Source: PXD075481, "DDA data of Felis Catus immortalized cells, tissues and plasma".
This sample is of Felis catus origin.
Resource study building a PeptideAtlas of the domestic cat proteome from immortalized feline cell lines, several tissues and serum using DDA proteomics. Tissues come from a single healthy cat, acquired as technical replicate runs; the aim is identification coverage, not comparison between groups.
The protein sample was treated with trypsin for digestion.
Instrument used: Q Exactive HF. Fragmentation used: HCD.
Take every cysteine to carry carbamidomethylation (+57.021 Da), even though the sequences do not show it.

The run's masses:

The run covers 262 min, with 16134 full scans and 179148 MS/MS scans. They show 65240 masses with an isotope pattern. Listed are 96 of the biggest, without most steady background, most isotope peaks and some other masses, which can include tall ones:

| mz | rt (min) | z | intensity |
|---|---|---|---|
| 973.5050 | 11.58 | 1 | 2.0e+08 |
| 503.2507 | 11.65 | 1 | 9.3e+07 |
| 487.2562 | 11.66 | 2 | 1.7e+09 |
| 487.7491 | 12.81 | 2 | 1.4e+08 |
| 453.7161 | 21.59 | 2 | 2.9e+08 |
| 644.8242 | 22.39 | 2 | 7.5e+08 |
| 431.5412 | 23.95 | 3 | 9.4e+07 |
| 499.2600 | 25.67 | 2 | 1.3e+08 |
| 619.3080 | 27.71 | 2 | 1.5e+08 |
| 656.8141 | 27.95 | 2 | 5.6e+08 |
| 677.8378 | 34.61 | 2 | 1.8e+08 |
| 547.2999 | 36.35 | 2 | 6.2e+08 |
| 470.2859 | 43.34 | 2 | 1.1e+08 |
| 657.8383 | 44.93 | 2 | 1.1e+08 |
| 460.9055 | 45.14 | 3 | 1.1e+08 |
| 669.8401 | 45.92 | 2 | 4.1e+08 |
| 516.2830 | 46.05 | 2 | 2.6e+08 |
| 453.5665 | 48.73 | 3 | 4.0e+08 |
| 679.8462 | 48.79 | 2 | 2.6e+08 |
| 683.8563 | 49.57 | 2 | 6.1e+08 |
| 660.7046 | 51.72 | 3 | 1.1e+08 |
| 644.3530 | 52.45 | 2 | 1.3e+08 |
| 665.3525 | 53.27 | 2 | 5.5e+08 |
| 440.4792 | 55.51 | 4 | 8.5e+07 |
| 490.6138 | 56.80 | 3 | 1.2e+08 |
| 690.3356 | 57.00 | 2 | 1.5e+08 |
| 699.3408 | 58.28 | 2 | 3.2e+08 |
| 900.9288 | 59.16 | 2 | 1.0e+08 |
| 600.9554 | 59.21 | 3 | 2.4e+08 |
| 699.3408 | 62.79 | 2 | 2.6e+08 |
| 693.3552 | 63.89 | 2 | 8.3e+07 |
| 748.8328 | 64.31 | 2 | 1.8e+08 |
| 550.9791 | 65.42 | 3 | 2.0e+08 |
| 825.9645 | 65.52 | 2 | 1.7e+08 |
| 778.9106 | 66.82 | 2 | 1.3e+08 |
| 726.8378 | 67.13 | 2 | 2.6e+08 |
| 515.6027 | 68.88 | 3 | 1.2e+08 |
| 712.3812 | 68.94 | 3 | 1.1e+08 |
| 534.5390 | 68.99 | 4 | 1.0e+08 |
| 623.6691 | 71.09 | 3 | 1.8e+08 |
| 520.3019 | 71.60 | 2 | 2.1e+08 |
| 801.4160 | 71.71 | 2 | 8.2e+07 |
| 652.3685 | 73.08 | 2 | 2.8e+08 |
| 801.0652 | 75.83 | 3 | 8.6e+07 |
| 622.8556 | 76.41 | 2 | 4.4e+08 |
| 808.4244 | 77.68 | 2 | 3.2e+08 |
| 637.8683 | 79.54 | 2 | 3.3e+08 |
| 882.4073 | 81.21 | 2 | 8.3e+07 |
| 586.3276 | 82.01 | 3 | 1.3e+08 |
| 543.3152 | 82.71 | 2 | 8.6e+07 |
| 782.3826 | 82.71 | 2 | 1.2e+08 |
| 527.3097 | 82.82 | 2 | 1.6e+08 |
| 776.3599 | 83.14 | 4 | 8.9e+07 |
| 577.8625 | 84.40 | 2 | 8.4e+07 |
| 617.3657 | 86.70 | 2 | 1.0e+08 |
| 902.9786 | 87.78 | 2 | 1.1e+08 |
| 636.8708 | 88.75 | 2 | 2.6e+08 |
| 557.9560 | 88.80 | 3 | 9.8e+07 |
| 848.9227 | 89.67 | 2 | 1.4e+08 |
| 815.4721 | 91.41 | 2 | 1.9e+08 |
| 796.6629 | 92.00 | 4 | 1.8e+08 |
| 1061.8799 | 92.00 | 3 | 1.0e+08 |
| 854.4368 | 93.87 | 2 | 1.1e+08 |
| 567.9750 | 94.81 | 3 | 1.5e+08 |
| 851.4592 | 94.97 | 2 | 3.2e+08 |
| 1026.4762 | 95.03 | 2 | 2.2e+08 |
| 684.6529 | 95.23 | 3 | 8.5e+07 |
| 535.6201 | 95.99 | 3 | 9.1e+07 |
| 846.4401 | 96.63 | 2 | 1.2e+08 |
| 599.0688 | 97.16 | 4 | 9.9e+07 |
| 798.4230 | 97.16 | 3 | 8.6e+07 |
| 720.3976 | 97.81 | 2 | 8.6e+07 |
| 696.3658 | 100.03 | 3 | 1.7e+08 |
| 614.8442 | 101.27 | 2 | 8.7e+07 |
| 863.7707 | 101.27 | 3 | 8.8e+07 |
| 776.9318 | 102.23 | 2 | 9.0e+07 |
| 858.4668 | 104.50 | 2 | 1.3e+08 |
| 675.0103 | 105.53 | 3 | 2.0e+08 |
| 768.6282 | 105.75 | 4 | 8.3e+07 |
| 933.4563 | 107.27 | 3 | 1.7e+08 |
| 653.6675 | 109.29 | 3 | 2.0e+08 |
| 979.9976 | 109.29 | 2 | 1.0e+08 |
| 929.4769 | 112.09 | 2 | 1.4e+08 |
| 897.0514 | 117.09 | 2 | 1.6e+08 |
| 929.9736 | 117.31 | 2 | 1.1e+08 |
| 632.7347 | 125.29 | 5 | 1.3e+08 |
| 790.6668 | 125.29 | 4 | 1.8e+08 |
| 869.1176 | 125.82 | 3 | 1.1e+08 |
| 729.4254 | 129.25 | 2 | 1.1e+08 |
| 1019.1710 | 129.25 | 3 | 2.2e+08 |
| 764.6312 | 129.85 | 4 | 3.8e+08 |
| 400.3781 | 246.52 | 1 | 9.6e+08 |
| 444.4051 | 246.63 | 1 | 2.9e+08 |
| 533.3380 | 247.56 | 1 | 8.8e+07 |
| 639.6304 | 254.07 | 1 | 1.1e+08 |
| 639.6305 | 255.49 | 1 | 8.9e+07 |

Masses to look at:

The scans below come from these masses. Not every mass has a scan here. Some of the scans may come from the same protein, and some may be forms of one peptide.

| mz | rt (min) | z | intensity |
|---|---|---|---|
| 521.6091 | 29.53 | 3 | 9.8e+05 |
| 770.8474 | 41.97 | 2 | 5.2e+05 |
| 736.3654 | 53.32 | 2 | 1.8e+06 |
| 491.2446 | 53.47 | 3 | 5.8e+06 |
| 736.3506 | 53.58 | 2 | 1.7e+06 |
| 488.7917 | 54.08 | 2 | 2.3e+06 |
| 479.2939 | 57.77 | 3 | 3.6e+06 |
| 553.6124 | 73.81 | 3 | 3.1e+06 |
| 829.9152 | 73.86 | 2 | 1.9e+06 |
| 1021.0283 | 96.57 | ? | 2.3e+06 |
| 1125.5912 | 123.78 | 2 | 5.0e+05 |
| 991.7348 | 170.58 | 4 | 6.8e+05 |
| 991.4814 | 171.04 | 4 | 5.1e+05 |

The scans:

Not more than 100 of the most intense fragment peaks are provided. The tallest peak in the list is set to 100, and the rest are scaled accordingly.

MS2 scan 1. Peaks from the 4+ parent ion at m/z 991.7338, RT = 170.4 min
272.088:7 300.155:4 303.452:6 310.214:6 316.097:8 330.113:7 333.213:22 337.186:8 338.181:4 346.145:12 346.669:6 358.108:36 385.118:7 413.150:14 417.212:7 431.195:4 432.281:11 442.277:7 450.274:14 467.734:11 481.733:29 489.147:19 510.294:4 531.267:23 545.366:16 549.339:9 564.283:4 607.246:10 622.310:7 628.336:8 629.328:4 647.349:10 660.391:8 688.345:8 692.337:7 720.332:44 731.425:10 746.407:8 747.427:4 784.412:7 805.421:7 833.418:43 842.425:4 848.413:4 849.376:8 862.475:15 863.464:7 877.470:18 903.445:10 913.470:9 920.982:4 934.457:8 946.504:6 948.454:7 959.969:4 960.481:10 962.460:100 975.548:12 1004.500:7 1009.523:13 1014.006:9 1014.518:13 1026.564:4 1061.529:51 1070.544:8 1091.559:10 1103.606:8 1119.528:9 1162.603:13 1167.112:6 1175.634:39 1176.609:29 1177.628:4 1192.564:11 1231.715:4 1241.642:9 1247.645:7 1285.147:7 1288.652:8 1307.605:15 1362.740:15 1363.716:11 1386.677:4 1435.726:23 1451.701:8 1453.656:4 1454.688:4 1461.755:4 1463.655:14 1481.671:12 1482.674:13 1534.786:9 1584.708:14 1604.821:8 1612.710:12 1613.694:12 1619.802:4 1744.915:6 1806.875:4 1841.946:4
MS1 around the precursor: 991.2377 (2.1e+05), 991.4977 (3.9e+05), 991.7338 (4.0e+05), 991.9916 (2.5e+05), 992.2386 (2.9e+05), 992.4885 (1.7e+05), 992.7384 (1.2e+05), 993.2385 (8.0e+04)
Plausible peptides:
- DGRDYIIEVMDSSMPLIGEHVEEDKQLMADLVVSK picked at isotope +2 (confident, 99%)
Source protein: Synapsin III (SYN3, A0ABI7ZEI3)
What each peak is: y3 (333.213), y4 (432.281), y5 (545.366), y6 (660.391), y7 (731.425), y8 (862.475), y9 (975.548), y10 (1103.606), y11 (1231.715), y14 (1604.821), y16++ (920.982), y18++ (1014.006), y19++ (1070.544), y21++ (1175.634), b5 (607.246), b6 (720.332), b7 (833.418), b7++ (417.212), b8 (962.460), b8++ (481.733), b9 (1061.529), b9++ (531.267), b10 (1192.564), b11 (1307.605), b13 (1481.671), b14 (1612.710), y21-NH3++ (1167.112), b13-H2O (1463.655), b17-NH3++ (959.969), b32-NH3++ (1806.875), a6 (692.337), a7 (805.421), a13 (1453.656), a14 (1584.708), int IGE (300.155), int VMD (346.145), int LMAD (431.195), int PLIGE (510.294), int PLIGEH (647.349), b13 isotope (1482.674)

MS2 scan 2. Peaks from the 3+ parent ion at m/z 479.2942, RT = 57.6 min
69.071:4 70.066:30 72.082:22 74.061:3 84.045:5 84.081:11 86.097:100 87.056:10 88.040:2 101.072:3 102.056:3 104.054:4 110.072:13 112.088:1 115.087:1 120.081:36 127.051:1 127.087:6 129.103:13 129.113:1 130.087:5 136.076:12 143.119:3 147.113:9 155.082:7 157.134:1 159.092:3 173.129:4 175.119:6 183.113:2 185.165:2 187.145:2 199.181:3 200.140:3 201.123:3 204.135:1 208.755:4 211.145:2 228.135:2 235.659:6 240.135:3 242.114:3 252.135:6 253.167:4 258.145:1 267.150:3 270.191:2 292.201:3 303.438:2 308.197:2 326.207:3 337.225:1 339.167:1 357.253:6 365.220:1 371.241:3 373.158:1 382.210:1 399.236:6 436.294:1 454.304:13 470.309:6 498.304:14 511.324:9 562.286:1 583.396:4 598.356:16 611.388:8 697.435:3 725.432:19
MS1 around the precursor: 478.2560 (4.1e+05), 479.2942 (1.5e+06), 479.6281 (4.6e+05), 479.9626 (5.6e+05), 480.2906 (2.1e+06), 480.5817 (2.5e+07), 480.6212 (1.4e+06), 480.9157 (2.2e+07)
Plausible peptides:
- LREVLNISGPPLK (confident, 99%)
Source protein: Cytosol aminopeptidase (LAP3, A0ABI7ZES9)
What each peak is: y1 (147.113), y1++ (74.061), y3 (357.253), y4 (454.304), y5 (511.324), y6 (598.356), b2 (270.191), b3 (399.236), b4 (498.304), b5 (611.388), b6 (725.432), y1-H2O (129.103), y1-NH3 (130.087), y4-H2O (436.294), b2-NH3 (253.167), b2-NH3++ (127.087), b3-NH3 (382.210), a3 (371.241), a4 (470.309), a5 (583.396), a6 (697.435), int GP (155.082), int IS-CO (173.129), int IS-H2O (183.113), int LN-CO (200.140), int IS (201.123), int PL (211.145), int LN (228.135), int ISG-H2O (240.135), int SGP (242.114), int GPP (252.135), int ISG (258.145), int PPL (308.197), int SGPP (339.167), int GPPL (365.220), imm P (70.066), imm V (72.082), imm E-H2O (84.045), imm K-NH3 (84.081), imm L/I (86.097), imm N (87.056), imm E (102.056), imm R-NH3 (112.088), imm R (129.113)

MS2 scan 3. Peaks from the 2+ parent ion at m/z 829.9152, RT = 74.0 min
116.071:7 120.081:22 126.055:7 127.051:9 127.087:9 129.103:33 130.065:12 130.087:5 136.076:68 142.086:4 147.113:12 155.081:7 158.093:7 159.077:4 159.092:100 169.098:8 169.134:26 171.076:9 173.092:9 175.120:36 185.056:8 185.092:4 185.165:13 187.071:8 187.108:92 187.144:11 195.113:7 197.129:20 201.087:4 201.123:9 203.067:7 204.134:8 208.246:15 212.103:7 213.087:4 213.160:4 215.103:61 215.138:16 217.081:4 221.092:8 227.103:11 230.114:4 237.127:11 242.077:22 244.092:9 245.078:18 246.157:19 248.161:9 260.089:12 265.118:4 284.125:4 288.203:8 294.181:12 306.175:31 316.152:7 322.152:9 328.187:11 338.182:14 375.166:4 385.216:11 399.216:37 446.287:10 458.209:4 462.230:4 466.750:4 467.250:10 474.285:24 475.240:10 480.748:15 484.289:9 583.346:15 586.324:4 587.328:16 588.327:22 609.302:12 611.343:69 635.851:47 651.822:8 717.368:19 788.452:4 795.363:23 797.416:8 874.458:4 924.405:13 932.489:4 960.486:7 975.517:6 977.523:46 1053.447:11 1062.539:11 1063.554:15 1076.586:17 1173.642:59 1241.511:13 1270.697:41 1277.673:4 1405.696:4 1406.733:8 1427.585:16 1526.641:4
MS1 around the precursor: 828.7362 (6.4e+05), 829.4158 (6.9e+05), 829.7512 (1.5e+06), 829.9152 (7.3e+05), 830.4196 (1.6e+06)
Plausible peptides:
- GSDEPPVFLEIHYR (confident, 99%)
Source protein: Cytosol aminopeptidase (LAP3, A0ABI7ZES9)
What each peak is: y1 (175.120), y2 (338.182), y3 (475.240), y4 (588.327), y5 (717.368), y7 (977.523), y8 (1076.586), y9 (1173.642), y9++ (587.328), y10 (1270.697), y10++ (635.851), b3 (260.089), y1-NH3 (158.093), y7-NH3 (960.486), y7-NH3++ (480.748), b2-H2O (127.051), b3-H2O (242.077), int PPV (294.181), int PVFLE (586.324), imm F (120.081), imm Y (136.076)

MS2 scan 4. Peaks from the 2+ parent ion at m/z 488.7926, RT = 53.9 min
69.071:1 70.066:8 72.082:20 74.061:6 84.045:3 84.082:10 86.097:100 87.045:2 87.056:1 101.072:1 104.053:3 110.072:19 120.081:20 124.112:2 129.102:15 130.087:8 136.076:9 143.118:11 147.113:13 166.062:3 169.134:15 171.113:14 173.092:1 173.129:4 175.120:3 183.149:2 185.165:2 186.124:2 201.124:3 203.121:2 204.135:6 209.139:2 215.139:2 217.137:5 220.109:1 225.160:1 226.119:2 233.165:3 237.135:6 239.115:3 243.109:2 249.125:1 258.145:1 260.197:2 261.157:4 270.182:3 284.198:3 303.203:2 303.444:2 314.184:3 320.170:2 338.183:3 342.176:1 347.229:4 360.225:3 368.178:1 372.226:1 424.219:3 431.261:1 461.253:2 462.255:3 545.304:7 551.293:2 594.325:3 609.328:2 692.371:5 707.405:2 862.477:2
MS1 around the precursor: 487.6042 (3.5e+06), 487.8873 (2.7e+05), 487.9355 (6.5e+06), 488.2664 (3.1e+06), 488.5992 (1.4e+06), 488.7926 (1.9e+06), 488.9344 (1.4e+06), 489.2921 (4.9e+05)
Plausible peptides:
- GLVLGIYNK (fairly confident, 90%)
Source protein: Cytosol aminopeptidase (LAP3, A0ABI7ZES9)
What each peak is: y1 (147.113), y2 (261.157), y3 (424.219), y5 (594.325), y6 (707.405), b2 (171.113), b3 (270.182), y1-H2O (129.102), y1-NH3 (130.087), a2 (143.118), int LGI (284.198), imm V (72.082), imm K-NH3 (84.082), imm L/I (86.097), imm N (87.056), imm Y (136.076)

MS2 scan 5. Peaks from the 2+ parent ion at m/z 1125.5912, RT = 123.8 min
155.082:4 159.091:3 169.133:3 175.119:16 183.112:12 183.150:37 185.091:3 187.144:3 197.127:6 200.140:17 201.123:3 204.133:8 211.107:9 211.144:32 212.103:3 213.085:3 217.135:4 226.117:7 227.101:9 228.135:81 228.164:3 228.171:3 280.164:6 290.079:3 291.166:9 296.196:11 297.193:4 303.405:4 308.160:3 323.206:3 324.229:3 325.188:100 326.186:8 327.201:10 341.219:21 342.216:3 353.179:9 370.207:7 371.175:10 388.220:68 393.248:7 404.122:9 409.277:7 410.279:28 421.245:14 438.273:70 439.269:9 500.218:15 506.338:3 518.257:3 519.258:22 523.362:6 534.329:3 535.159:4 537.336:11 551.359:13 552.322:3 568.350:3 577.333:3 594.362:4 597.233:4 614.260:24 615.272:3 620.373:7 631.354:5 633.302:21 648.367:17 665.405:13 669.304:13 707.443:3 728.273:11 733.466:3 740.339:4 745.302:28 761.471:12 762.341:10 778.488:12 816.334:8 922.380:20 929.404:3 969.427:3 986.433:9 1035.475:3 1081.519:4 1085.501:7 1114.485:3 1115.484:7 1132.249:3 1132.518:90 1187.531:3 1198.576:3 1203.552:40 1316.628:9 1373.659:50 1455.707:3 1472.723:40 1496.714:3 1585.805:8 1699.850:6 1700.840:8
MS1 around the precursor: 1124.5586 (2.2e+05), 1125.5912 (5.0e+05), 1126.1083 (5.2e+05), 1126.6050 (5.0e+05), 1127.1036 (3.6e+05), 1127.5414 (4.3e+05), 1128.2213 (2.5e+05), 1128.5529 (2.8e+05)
Plausible peptides:
- LNLPINIVGLAPLCENMPSGK (confident, 99%)
Source protein: Cytosol aminopeptidase (LAP3, A0ABI7ZES9)
What each peak is: y2 (204.133), y3 (291.166), y4 (388.220), y5 (519.258), y6 (633.302), y7 (762.341), y8 (922.380), y9 (1035.475), y10 (1132.518), y11 (1203.552), y12 (1316.628), y13 (1373.659), y14 (1472.723), y15 (1585.805), y16 (1699.850), b2 (228.135), b3 (341.219), b4 (438.273), b5 (551.359), b6 (665.405), b7 (778.488), y4-H2O (370.207), y10-H2O (1114.485), y10-NH3 (1115.484), y14-NH3 (1455.707), b2-NH3 (211.107), b3-H2O (323.206), b4-NH3 (421.245), b5-NH3 (534.329), b6-NH3 (648.367), b7-NH3 (761.471), a2 (200.140), a4 (410.279), a5 (523.362), int LP-CO (183.150), int PS (185.091), int LP (211.144), int CE (290.079), int LPI (324.229), int NLP (325.188), int NIV (327.201), int PLC (371.175), int CEN (404.122), int PLCE (500.218), int PINIVG (594.362), int PLCEN (614.260), int PLCENM (745.302), y16 isotope (1700.840)

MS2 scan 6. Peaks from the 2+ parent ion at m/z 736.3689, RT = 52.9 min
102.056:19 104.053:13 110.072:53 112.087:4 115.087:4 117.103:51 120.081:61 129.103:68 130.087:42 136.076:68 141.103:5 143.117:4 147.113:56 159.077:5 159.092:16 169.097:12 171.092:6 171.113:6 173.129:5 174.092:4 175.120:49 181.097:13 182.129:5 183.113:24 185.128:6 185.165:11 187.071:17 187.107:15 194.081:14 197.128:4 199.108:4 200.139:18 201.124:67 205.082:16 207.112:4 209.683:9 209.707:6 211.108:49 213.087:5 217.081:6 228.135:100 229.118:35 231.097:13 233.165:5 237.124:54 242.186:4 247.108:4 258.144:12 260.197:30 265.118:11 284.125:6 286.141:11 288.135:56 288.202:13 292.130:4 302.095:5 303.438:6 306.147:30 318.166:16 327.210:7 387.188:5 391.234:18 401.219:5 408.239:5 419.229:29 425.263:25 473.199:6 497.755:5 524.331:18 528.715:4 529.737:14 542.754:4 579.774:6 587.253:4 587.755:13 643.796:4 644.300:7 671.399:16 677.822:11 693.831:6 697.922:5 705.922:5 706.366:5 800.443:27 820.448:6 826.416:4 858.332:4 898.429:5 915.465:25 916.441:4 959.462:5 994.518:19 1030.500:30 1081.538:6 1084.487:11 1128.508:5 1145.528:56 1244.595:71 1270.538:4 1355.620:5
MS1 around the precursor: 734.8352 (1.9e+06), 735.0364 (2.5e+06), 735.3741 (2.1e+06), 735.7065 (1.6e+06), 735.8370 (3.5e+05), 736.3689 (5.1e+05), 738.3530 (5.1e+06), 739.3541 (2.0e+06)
Plausible peptides:
- VQVDDDEFVHIR (confident, 99%)
Source protein: Cystatin domain-containing protein (CSTB, A0ABI7XP06)
What each peak is: y1 (175.120), y2 (288.202), y3 (425.263), y4 (524.331), y5 (671.399), y6 (800.443), y7 (915.465), y8 (1030.500), y9 (1145.528), y10 (1244.595), b2 (228.135), y3-NH3 (408.239), y9-NH3 (1128.508), y11-NH3 (1355.620), y11-H2O++ (677.822), b2-NH3 (211.108), a2 (200.139), imm E (102.056), imm H (110.072), imm R-NH3 (112.087), imm F (120.081)

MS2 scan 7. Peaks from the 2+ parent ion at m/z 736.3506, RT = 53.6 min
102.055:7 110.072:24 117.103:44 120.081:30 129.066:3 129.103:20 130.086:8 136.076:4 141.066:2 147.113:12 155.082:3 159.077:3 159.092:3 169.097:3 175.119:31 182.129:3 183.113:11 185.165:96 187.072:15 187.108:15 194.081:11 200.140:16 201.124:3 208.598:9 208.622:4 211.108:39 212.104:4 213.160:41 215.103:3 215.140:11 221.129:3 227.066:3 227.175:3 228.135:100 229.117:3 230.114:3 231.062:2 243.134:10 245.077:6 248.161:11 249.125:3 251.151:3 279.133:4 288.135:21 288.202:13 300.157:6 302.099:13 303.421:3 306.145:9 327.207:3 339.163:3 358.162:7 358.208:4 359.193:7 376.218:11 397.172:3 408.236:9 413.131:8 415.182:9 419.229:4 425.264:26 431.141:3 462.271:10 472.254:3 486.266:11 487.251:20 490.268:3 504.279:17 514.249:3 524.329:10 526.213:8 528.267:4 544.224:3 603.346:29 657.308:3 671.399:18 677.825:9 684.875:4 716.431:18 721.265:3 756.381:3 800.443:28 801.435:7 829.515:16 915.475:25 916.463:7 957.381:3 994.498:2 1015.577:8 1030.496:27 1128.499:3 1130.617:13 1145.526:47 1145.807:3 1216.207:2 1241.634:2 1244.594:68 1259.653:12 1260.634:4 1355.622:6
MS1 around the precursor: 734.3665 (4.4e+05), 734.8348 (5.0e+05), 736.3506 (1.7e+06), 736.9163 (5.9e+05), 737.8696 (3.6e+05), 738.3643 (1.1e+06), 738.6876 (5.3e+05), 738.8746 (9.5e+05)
The same precursor as scan 6. Shared peaks include scan 6's y3, y4, y5, y6, y7, y8, y9 and y10.
Plausible peptides:
- VQVDDDEFVHIR (fairly confident, 90%)
Source protein: Cystatin domain-containing protein (CSTB, A0ABI7XP06)
What each peak is: y1 (175.119), y2 (288.202), y3 (425.264), y4 (524.329), y5 (671.399), y6 (800.443), y7 (915.475), y8 (1030.496), y9 (1145.526), y10 (1244.594), b2 (228.135), b3 (327.207), y3-NH3 (408.236), y9-NH3 (1128.499), y11-NH3 (1355.622), y11-H2O++ (677.825), b2-NH3 (211.108), a2 (200.140), int VD-CO (187.108), int VD (215.103), int DE-H2O (227.066), int DD (231.062), int DE (245.077), int HI (251.151), imm E (102.055), imm H (110.072), imm F (120.081)
Probable co-eluting peptide: VLEDGELLVQQTK [z=2] - y1 (147.113), b2 (213.160), y2 (248.161), y3 (376.218), y4 (504.279), b5 (514.249), y5 (603.346), y6 (716.431), b7 (756.381), y7 (829.515), y9 (1015.577), y11 (1259.653)

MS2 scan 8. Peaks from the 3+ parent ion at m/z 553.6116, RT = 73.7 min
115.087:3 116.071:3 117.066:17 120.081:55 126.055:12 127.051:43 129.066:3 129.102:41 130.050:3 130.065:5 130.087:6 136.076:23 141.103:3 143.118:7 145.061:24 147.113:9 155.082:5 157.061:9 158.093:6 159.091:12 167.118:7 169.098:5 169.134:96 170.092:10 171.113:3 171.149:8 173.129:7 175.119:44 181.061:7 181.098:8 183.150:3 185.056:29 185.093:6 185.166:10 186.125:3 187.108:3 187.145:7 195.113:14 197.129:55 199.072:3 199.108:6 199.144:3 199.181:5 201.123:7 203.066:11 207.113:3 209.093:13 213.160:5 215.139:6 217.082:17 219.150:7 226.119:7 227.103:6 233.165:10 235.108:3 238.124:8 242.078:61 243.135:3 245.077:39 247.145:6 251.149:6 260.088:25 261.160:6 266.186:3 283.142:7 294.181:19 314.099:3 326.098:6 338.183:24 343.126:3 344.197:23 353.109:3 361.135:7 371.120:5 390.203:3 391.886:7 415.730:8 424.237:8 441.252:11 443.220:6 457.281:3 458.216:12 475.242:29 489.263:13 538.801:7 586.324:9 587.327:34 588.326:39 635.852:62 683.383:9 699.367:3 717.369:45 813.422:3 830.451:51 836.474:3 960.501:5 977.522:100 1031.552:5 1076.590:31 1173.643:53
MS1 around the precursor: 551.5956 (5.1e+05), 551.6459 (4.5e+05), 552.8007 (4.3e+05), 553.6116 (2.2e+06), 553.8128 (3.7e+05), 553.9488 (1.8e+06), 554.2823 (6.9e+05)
The same neutral mass as scan 3, at another charge and at about the same time. The peaks in common include that scan's y3, y4, y5, y7, y8, y9, y9++ and y10++.
Plausible peptides:
- GSDEPPVFLEIHYR (confident, 99%)
Source protein: Cytosol aminopeptidase (LAP3, A0ABI7ZES9)
What each peak is: y1 (175.119), y2 (338.183), y3 (475.242), y3++ (238.124), y4 (588.326), y5 (717.369), y6 (830.451), y6++ (415.730), y7 (977.522), y7++ (489.263), y8 (1076.590), y8++ (538.801), y9 (1173.643), y9++ (587.327), y10++ (635.852), b2 (145.061), b3 (260.088), y1-NH3 (158.093), y3-NH3 (458.216), y6-NH3 (813.422), y7-NH3 (960.501), b2-H2O (127.051), b3-H2O (242.078), b4-H2O (371.120), a2 (117.066), int PP-CO (167.118), int PV-CO (169.134), int SD-H2O (185.056), int PP (195.113), int PV (197.129), int EP-CO (199.108), int SD (203.066), int EP-H2O (209.093), int LE-CO (215.139), int DE-CO (217.082), int VF-CO (219.150), int EP (227.103), int FL-CO (233.165), int LE (243.135), int DE (245.077), int VF (247.145), int IH (251.149), int FL (261.160), int PPV (294.181), int PVF (344.197), int FLE (390.203), int PPVF (441.252), int PVFL (457.281), int PVFLE (586.324), imm F (120.081), imm Y (136.076)

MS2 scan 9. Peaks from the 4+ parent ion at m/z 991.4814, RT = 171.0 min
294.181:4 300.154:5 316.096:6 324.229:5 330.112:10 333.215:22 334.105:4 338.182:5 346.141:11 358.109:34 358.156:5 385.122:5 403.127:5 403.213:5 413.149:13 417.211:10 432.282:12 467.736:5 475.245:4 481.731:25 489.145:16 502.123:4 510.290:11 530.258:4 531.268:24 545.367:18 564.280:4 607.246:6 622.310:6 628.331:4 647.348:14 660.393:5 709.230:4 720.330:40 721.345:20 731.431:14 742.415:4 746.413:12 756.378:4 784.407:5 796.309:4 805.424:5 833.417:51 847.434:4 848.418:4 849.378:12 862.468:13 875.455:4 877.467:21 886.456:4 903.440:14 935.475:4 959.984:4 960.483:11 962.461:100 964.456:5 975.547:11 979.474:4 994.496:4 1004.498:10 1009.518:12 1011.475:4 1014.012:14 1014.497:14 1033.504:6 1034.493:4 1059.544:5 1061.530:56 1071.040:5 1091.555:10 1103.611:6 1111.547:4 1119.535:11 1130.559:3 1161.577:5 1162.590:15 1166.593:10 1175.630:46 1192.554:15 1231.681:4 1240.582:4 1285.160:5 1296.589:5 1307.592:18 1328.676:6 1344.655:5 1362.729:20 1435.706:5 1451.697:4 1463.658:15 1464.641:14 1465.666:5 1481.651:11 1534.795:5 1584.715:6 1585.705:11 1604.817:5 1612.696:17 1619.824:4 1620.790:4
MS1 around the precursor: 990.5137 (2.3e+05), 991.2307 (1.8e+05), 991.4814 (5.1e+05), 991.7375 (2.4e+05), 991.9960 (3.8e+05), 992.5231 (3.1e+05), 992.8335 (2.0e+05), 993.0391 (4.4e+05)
Plausible peptides:
- DGRDYIIEVMDSSMPLIGEHVEEDKQLMADLVVSK picked at isotope +1 (leaning, 80%)
Source protein: Synapsin III (SYN3, A0ABI7ZEI3), if the peptide is right
What each peak is: y3 (333.215), y4 (432.282), y5 (545.367), y6 (660.393), y7 (731.431), y8 (862.468), y9 (975.547), y10 (1103.611), y14 (1604.817), y18++ (1014.012), y21++ (1175.630), b5 (607.246), b6 (720.330), b7 (833.417), b7++ (417.211), b8 (962.461), b8++ (481.731), b9 (1061.530), b9++ (531.268), b10 (1192.554), b11 (1307.592), b13 (1481.651), b14 (1612.696), b13-H2O (1463.658), b13-NH3 (1464.641), a7 (805.424), int IGE (300.154), int MDS-H2O (316.096), int PLI (324.229), int MDS (334.105), int VMD (346.141), int PLIGE (510.290), int PLIGEH (647.348)

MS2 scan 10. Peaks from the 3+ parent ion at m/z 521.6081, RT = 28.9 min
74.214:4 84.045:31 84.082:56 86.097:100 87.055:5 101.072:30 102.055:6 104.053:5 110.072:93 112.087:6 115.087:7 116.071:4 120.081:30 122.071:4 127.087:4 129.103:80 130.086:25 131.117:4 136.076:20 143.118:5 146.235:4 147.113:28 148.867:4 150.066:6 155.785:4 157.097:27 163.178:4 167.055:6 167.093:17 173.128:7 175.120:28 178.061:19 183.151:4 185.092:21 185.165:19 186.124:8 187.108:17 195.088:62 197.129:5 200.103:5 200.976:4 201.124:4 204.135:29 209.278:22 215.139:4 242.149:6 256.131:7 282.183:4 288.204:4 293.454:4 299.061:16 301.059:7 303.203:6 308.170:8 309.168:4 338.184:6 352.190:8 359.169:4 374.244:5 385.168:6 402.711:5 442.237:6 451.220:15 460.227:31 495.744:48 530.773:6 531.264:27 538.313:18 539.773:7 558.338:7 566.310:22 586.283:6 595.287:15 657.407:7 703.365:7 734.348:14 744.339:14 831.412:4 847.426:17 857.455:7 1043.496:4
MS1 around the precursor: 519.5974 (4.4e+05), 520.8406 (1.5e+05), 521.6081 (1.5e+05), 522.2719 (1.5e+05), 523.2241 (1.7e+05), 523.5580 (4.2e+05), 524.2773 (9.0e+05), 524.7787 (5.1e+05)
Plausible peptides:
- RVYFHTDAAQAVGK (confident, 99%)
Source protein: cysteine desulfurase (NFS1, A0ABI7ZVE7)
What each peak is: y1 (147.113), y2 (204.135), y3 (303.203), y4 (374.244), b4 (566.310), b5 (703.365), b5++ (352.190), b6++ (402.711), b7++ (460.227), b8++ (495.744), b9++ (531.264), b10++ (595.287), y1-H2O (129.103), y1-NH3 (130.086), y2-H2O (186.124), y2-NH3 (187.108), b2-NH3++ (120.081), b7-H2O++ (451.220), b9-H2O (1043.496), b10-H2O++ (586.283), a4 (538.313), imm Q-NH3 (84.045), imm K-NH3 (84.082), imm Q (101.072), imm H (110.072), imm R-NH3 (112.087), imm Y (136.076)

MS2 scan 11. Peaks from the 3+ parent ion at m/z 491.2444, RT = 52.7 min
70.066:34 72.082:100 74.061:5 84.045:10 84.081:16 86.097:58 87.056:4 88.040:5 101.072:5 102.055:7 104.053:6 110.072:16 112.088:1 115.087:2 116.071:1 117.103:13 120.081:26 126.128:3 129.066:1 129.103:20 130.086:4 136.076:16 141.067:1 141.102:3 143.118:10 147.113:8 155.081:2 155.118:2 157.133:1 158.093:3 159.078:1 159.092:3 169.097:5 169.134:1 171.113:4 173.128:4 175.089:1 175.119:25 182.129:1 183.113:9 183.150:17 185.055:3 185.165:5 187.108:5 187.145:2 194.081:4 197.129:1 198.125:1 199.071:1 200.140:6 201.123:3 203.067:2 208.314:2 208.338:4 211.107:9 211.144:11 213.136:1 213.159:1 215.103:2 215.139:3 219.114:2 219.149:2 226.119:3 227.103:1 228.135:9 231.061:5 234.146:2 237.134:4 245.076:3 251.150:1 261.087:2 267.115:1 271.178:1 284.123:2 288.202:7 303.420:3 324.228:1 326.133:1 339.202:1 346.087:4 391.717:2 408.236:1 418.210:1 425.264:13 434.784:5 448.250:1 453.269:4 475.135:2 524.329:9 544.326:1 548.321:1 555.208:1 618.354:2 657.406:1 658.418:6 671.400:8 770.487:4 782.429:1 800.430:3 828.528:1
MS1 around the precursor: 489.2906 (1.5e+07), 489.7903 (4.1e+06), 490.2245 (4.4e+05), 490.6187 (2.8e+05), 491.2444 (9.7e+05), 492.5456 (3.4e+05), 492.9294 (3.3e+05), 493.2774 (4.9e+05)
The same neutral mass as scan 6, in a different charge state and at about the same time. Recurring here: that scan's b2, y1, y2, y3, y4, y5 and y6.
Plausible peptides:
- VQVDDDEFVHIR (confident, 99%)
Source protein: Cystatin domain-containing protein (CSTB, A0ABI7XP06)
What each peak is: y1 (175.119), y2 (288.202), y3 (425.264), y3++ (213.136), y4 (524.329), y5 (671.400), y6 (800.430), b2 (228.135), y1-NH3 (158.093), y2-NH3 (271.178), y3-NH3 (408.236), y6-H2O (782.429), y6-H2O++ (391.717), b2-NH3 (211.107), a2 (200.140), int VD-CO (187.108), int DD-CO (203.067), int VD (215.103), int DD (231.061), int VH (237.134), int DE (245.076), int HI (251.150), int DDD (346.087), int DDDE (475.135), imm V (72.082), imm E-H2O (84.045), imm L/I (86.097), imm D (88.040), imm Q (101.072), imm E (102.055), imm H (110.072), imm R-NH3 (112.088), imm F (120.081)

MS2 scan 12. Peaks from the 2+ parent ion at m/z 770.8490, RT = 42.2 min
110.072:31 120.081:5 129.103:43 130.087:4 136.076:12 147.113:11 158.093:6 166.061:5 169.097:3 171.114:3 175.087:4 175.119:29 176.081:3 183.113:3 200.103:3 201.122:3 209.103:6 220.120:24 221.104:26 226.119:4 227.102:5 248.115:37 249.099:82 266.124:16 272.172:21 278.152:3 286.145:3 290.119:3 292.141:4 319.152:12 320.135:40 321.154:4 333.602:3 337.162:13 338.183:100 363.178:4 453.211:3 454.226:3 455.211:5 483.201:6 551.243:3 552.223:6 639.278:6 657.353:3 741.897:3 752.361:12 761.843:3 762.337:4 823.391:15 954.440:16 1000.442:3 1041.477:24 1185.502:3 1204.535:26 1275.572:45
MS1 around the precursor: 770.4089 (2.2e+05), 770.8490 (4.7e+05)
Plausible peptides:
- QHAYSMALGEDYR (confident, 99%)
Source protein: Synapsin III (SYN3, A0ABI7ZEI3)
What each peak is: y1 (175.119), y2 (338.183), y3 (453.211), y5 (639.278), y6 (752.361), y7 (823.391), y8 (954.440), y9 (1041.477), y10 (1204.535), y11 (1275.572), b2 (266.124), b3 (337.162), y1-NH3 (158.093), y2-NH3 (321.154), b2-H2O (248.115), b2-NH3 (249.099), b3-H2O (319.152), b3-NH3 (320.135), b4-NH3 (483.201), b11-H2O (1185.502), precursor-H2O++ (761.843), precursor-NH3++ (762.337), int LG (171.114), int HA (209.103), int SMA (290.119), imm H (110.072), imm Y (136.076)

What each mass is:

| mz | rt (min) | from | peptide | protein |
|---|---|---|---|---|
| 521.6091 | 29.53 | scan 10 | RVYFHTDAAQAVGK | NFS1 |
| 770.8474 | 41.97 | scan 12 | QHAYSMALGEDYR | SYN3 |
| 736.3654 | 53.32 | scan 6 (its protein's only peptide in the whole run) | VQVDDDEFVHIR | CSTB (rests on one peptide) |
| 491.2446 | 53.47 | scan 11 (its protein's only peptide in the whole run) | VQVDDDEFVHIR | CSTB (rests on one peptide) |
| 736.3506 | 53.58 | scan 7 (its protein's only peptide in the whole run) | VQVDDDEFVHIR | CSTB (rests on one peptide) |
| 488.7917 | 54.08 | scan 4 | GLVLGIYNK | LAP3 |
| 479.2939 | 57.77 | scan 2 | LREVLNISGPPLK | LAP3 |
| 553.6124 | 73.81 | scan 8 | GSDEPPVFLEIHYR | LAP3 |
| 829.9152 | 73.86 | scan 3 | GSDEPPVFLEIHYR | LAP3 |
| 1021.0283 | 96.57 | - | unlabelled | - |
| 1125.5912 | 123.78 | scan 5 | LNLPINIVGLAPLCENMPSGK | LAP3 |
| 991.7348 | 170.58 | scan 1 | DGRDYIIEVMDSSMPLIGEHVEEDKQLMADLVVSK picked at isotope +2 | SYN3 |
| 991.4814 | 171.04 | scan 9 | DGRDYIIEVMDSSMPLIGEHVEEDKQLMADLVVSK picked at isotope +1 (uncertain) | SYN3, if the peptide is right |

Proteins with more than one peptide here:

- Scans 1 and 12: 2 peptides of Synapsin III (SYN3, A0ABI7ZEI3). These scans cover residues 166-178 and 358-392 of its 580 residues. Scan 9 may belong here too.
- Scans 2, 3, 4, 5 and 8: 4 peptides of Cytosol aminopeptidase (LAP3, A0ABI7ZES9). These scans cover residues 35-43, 67-79, 272-285 and 340-360 of its 537 residues.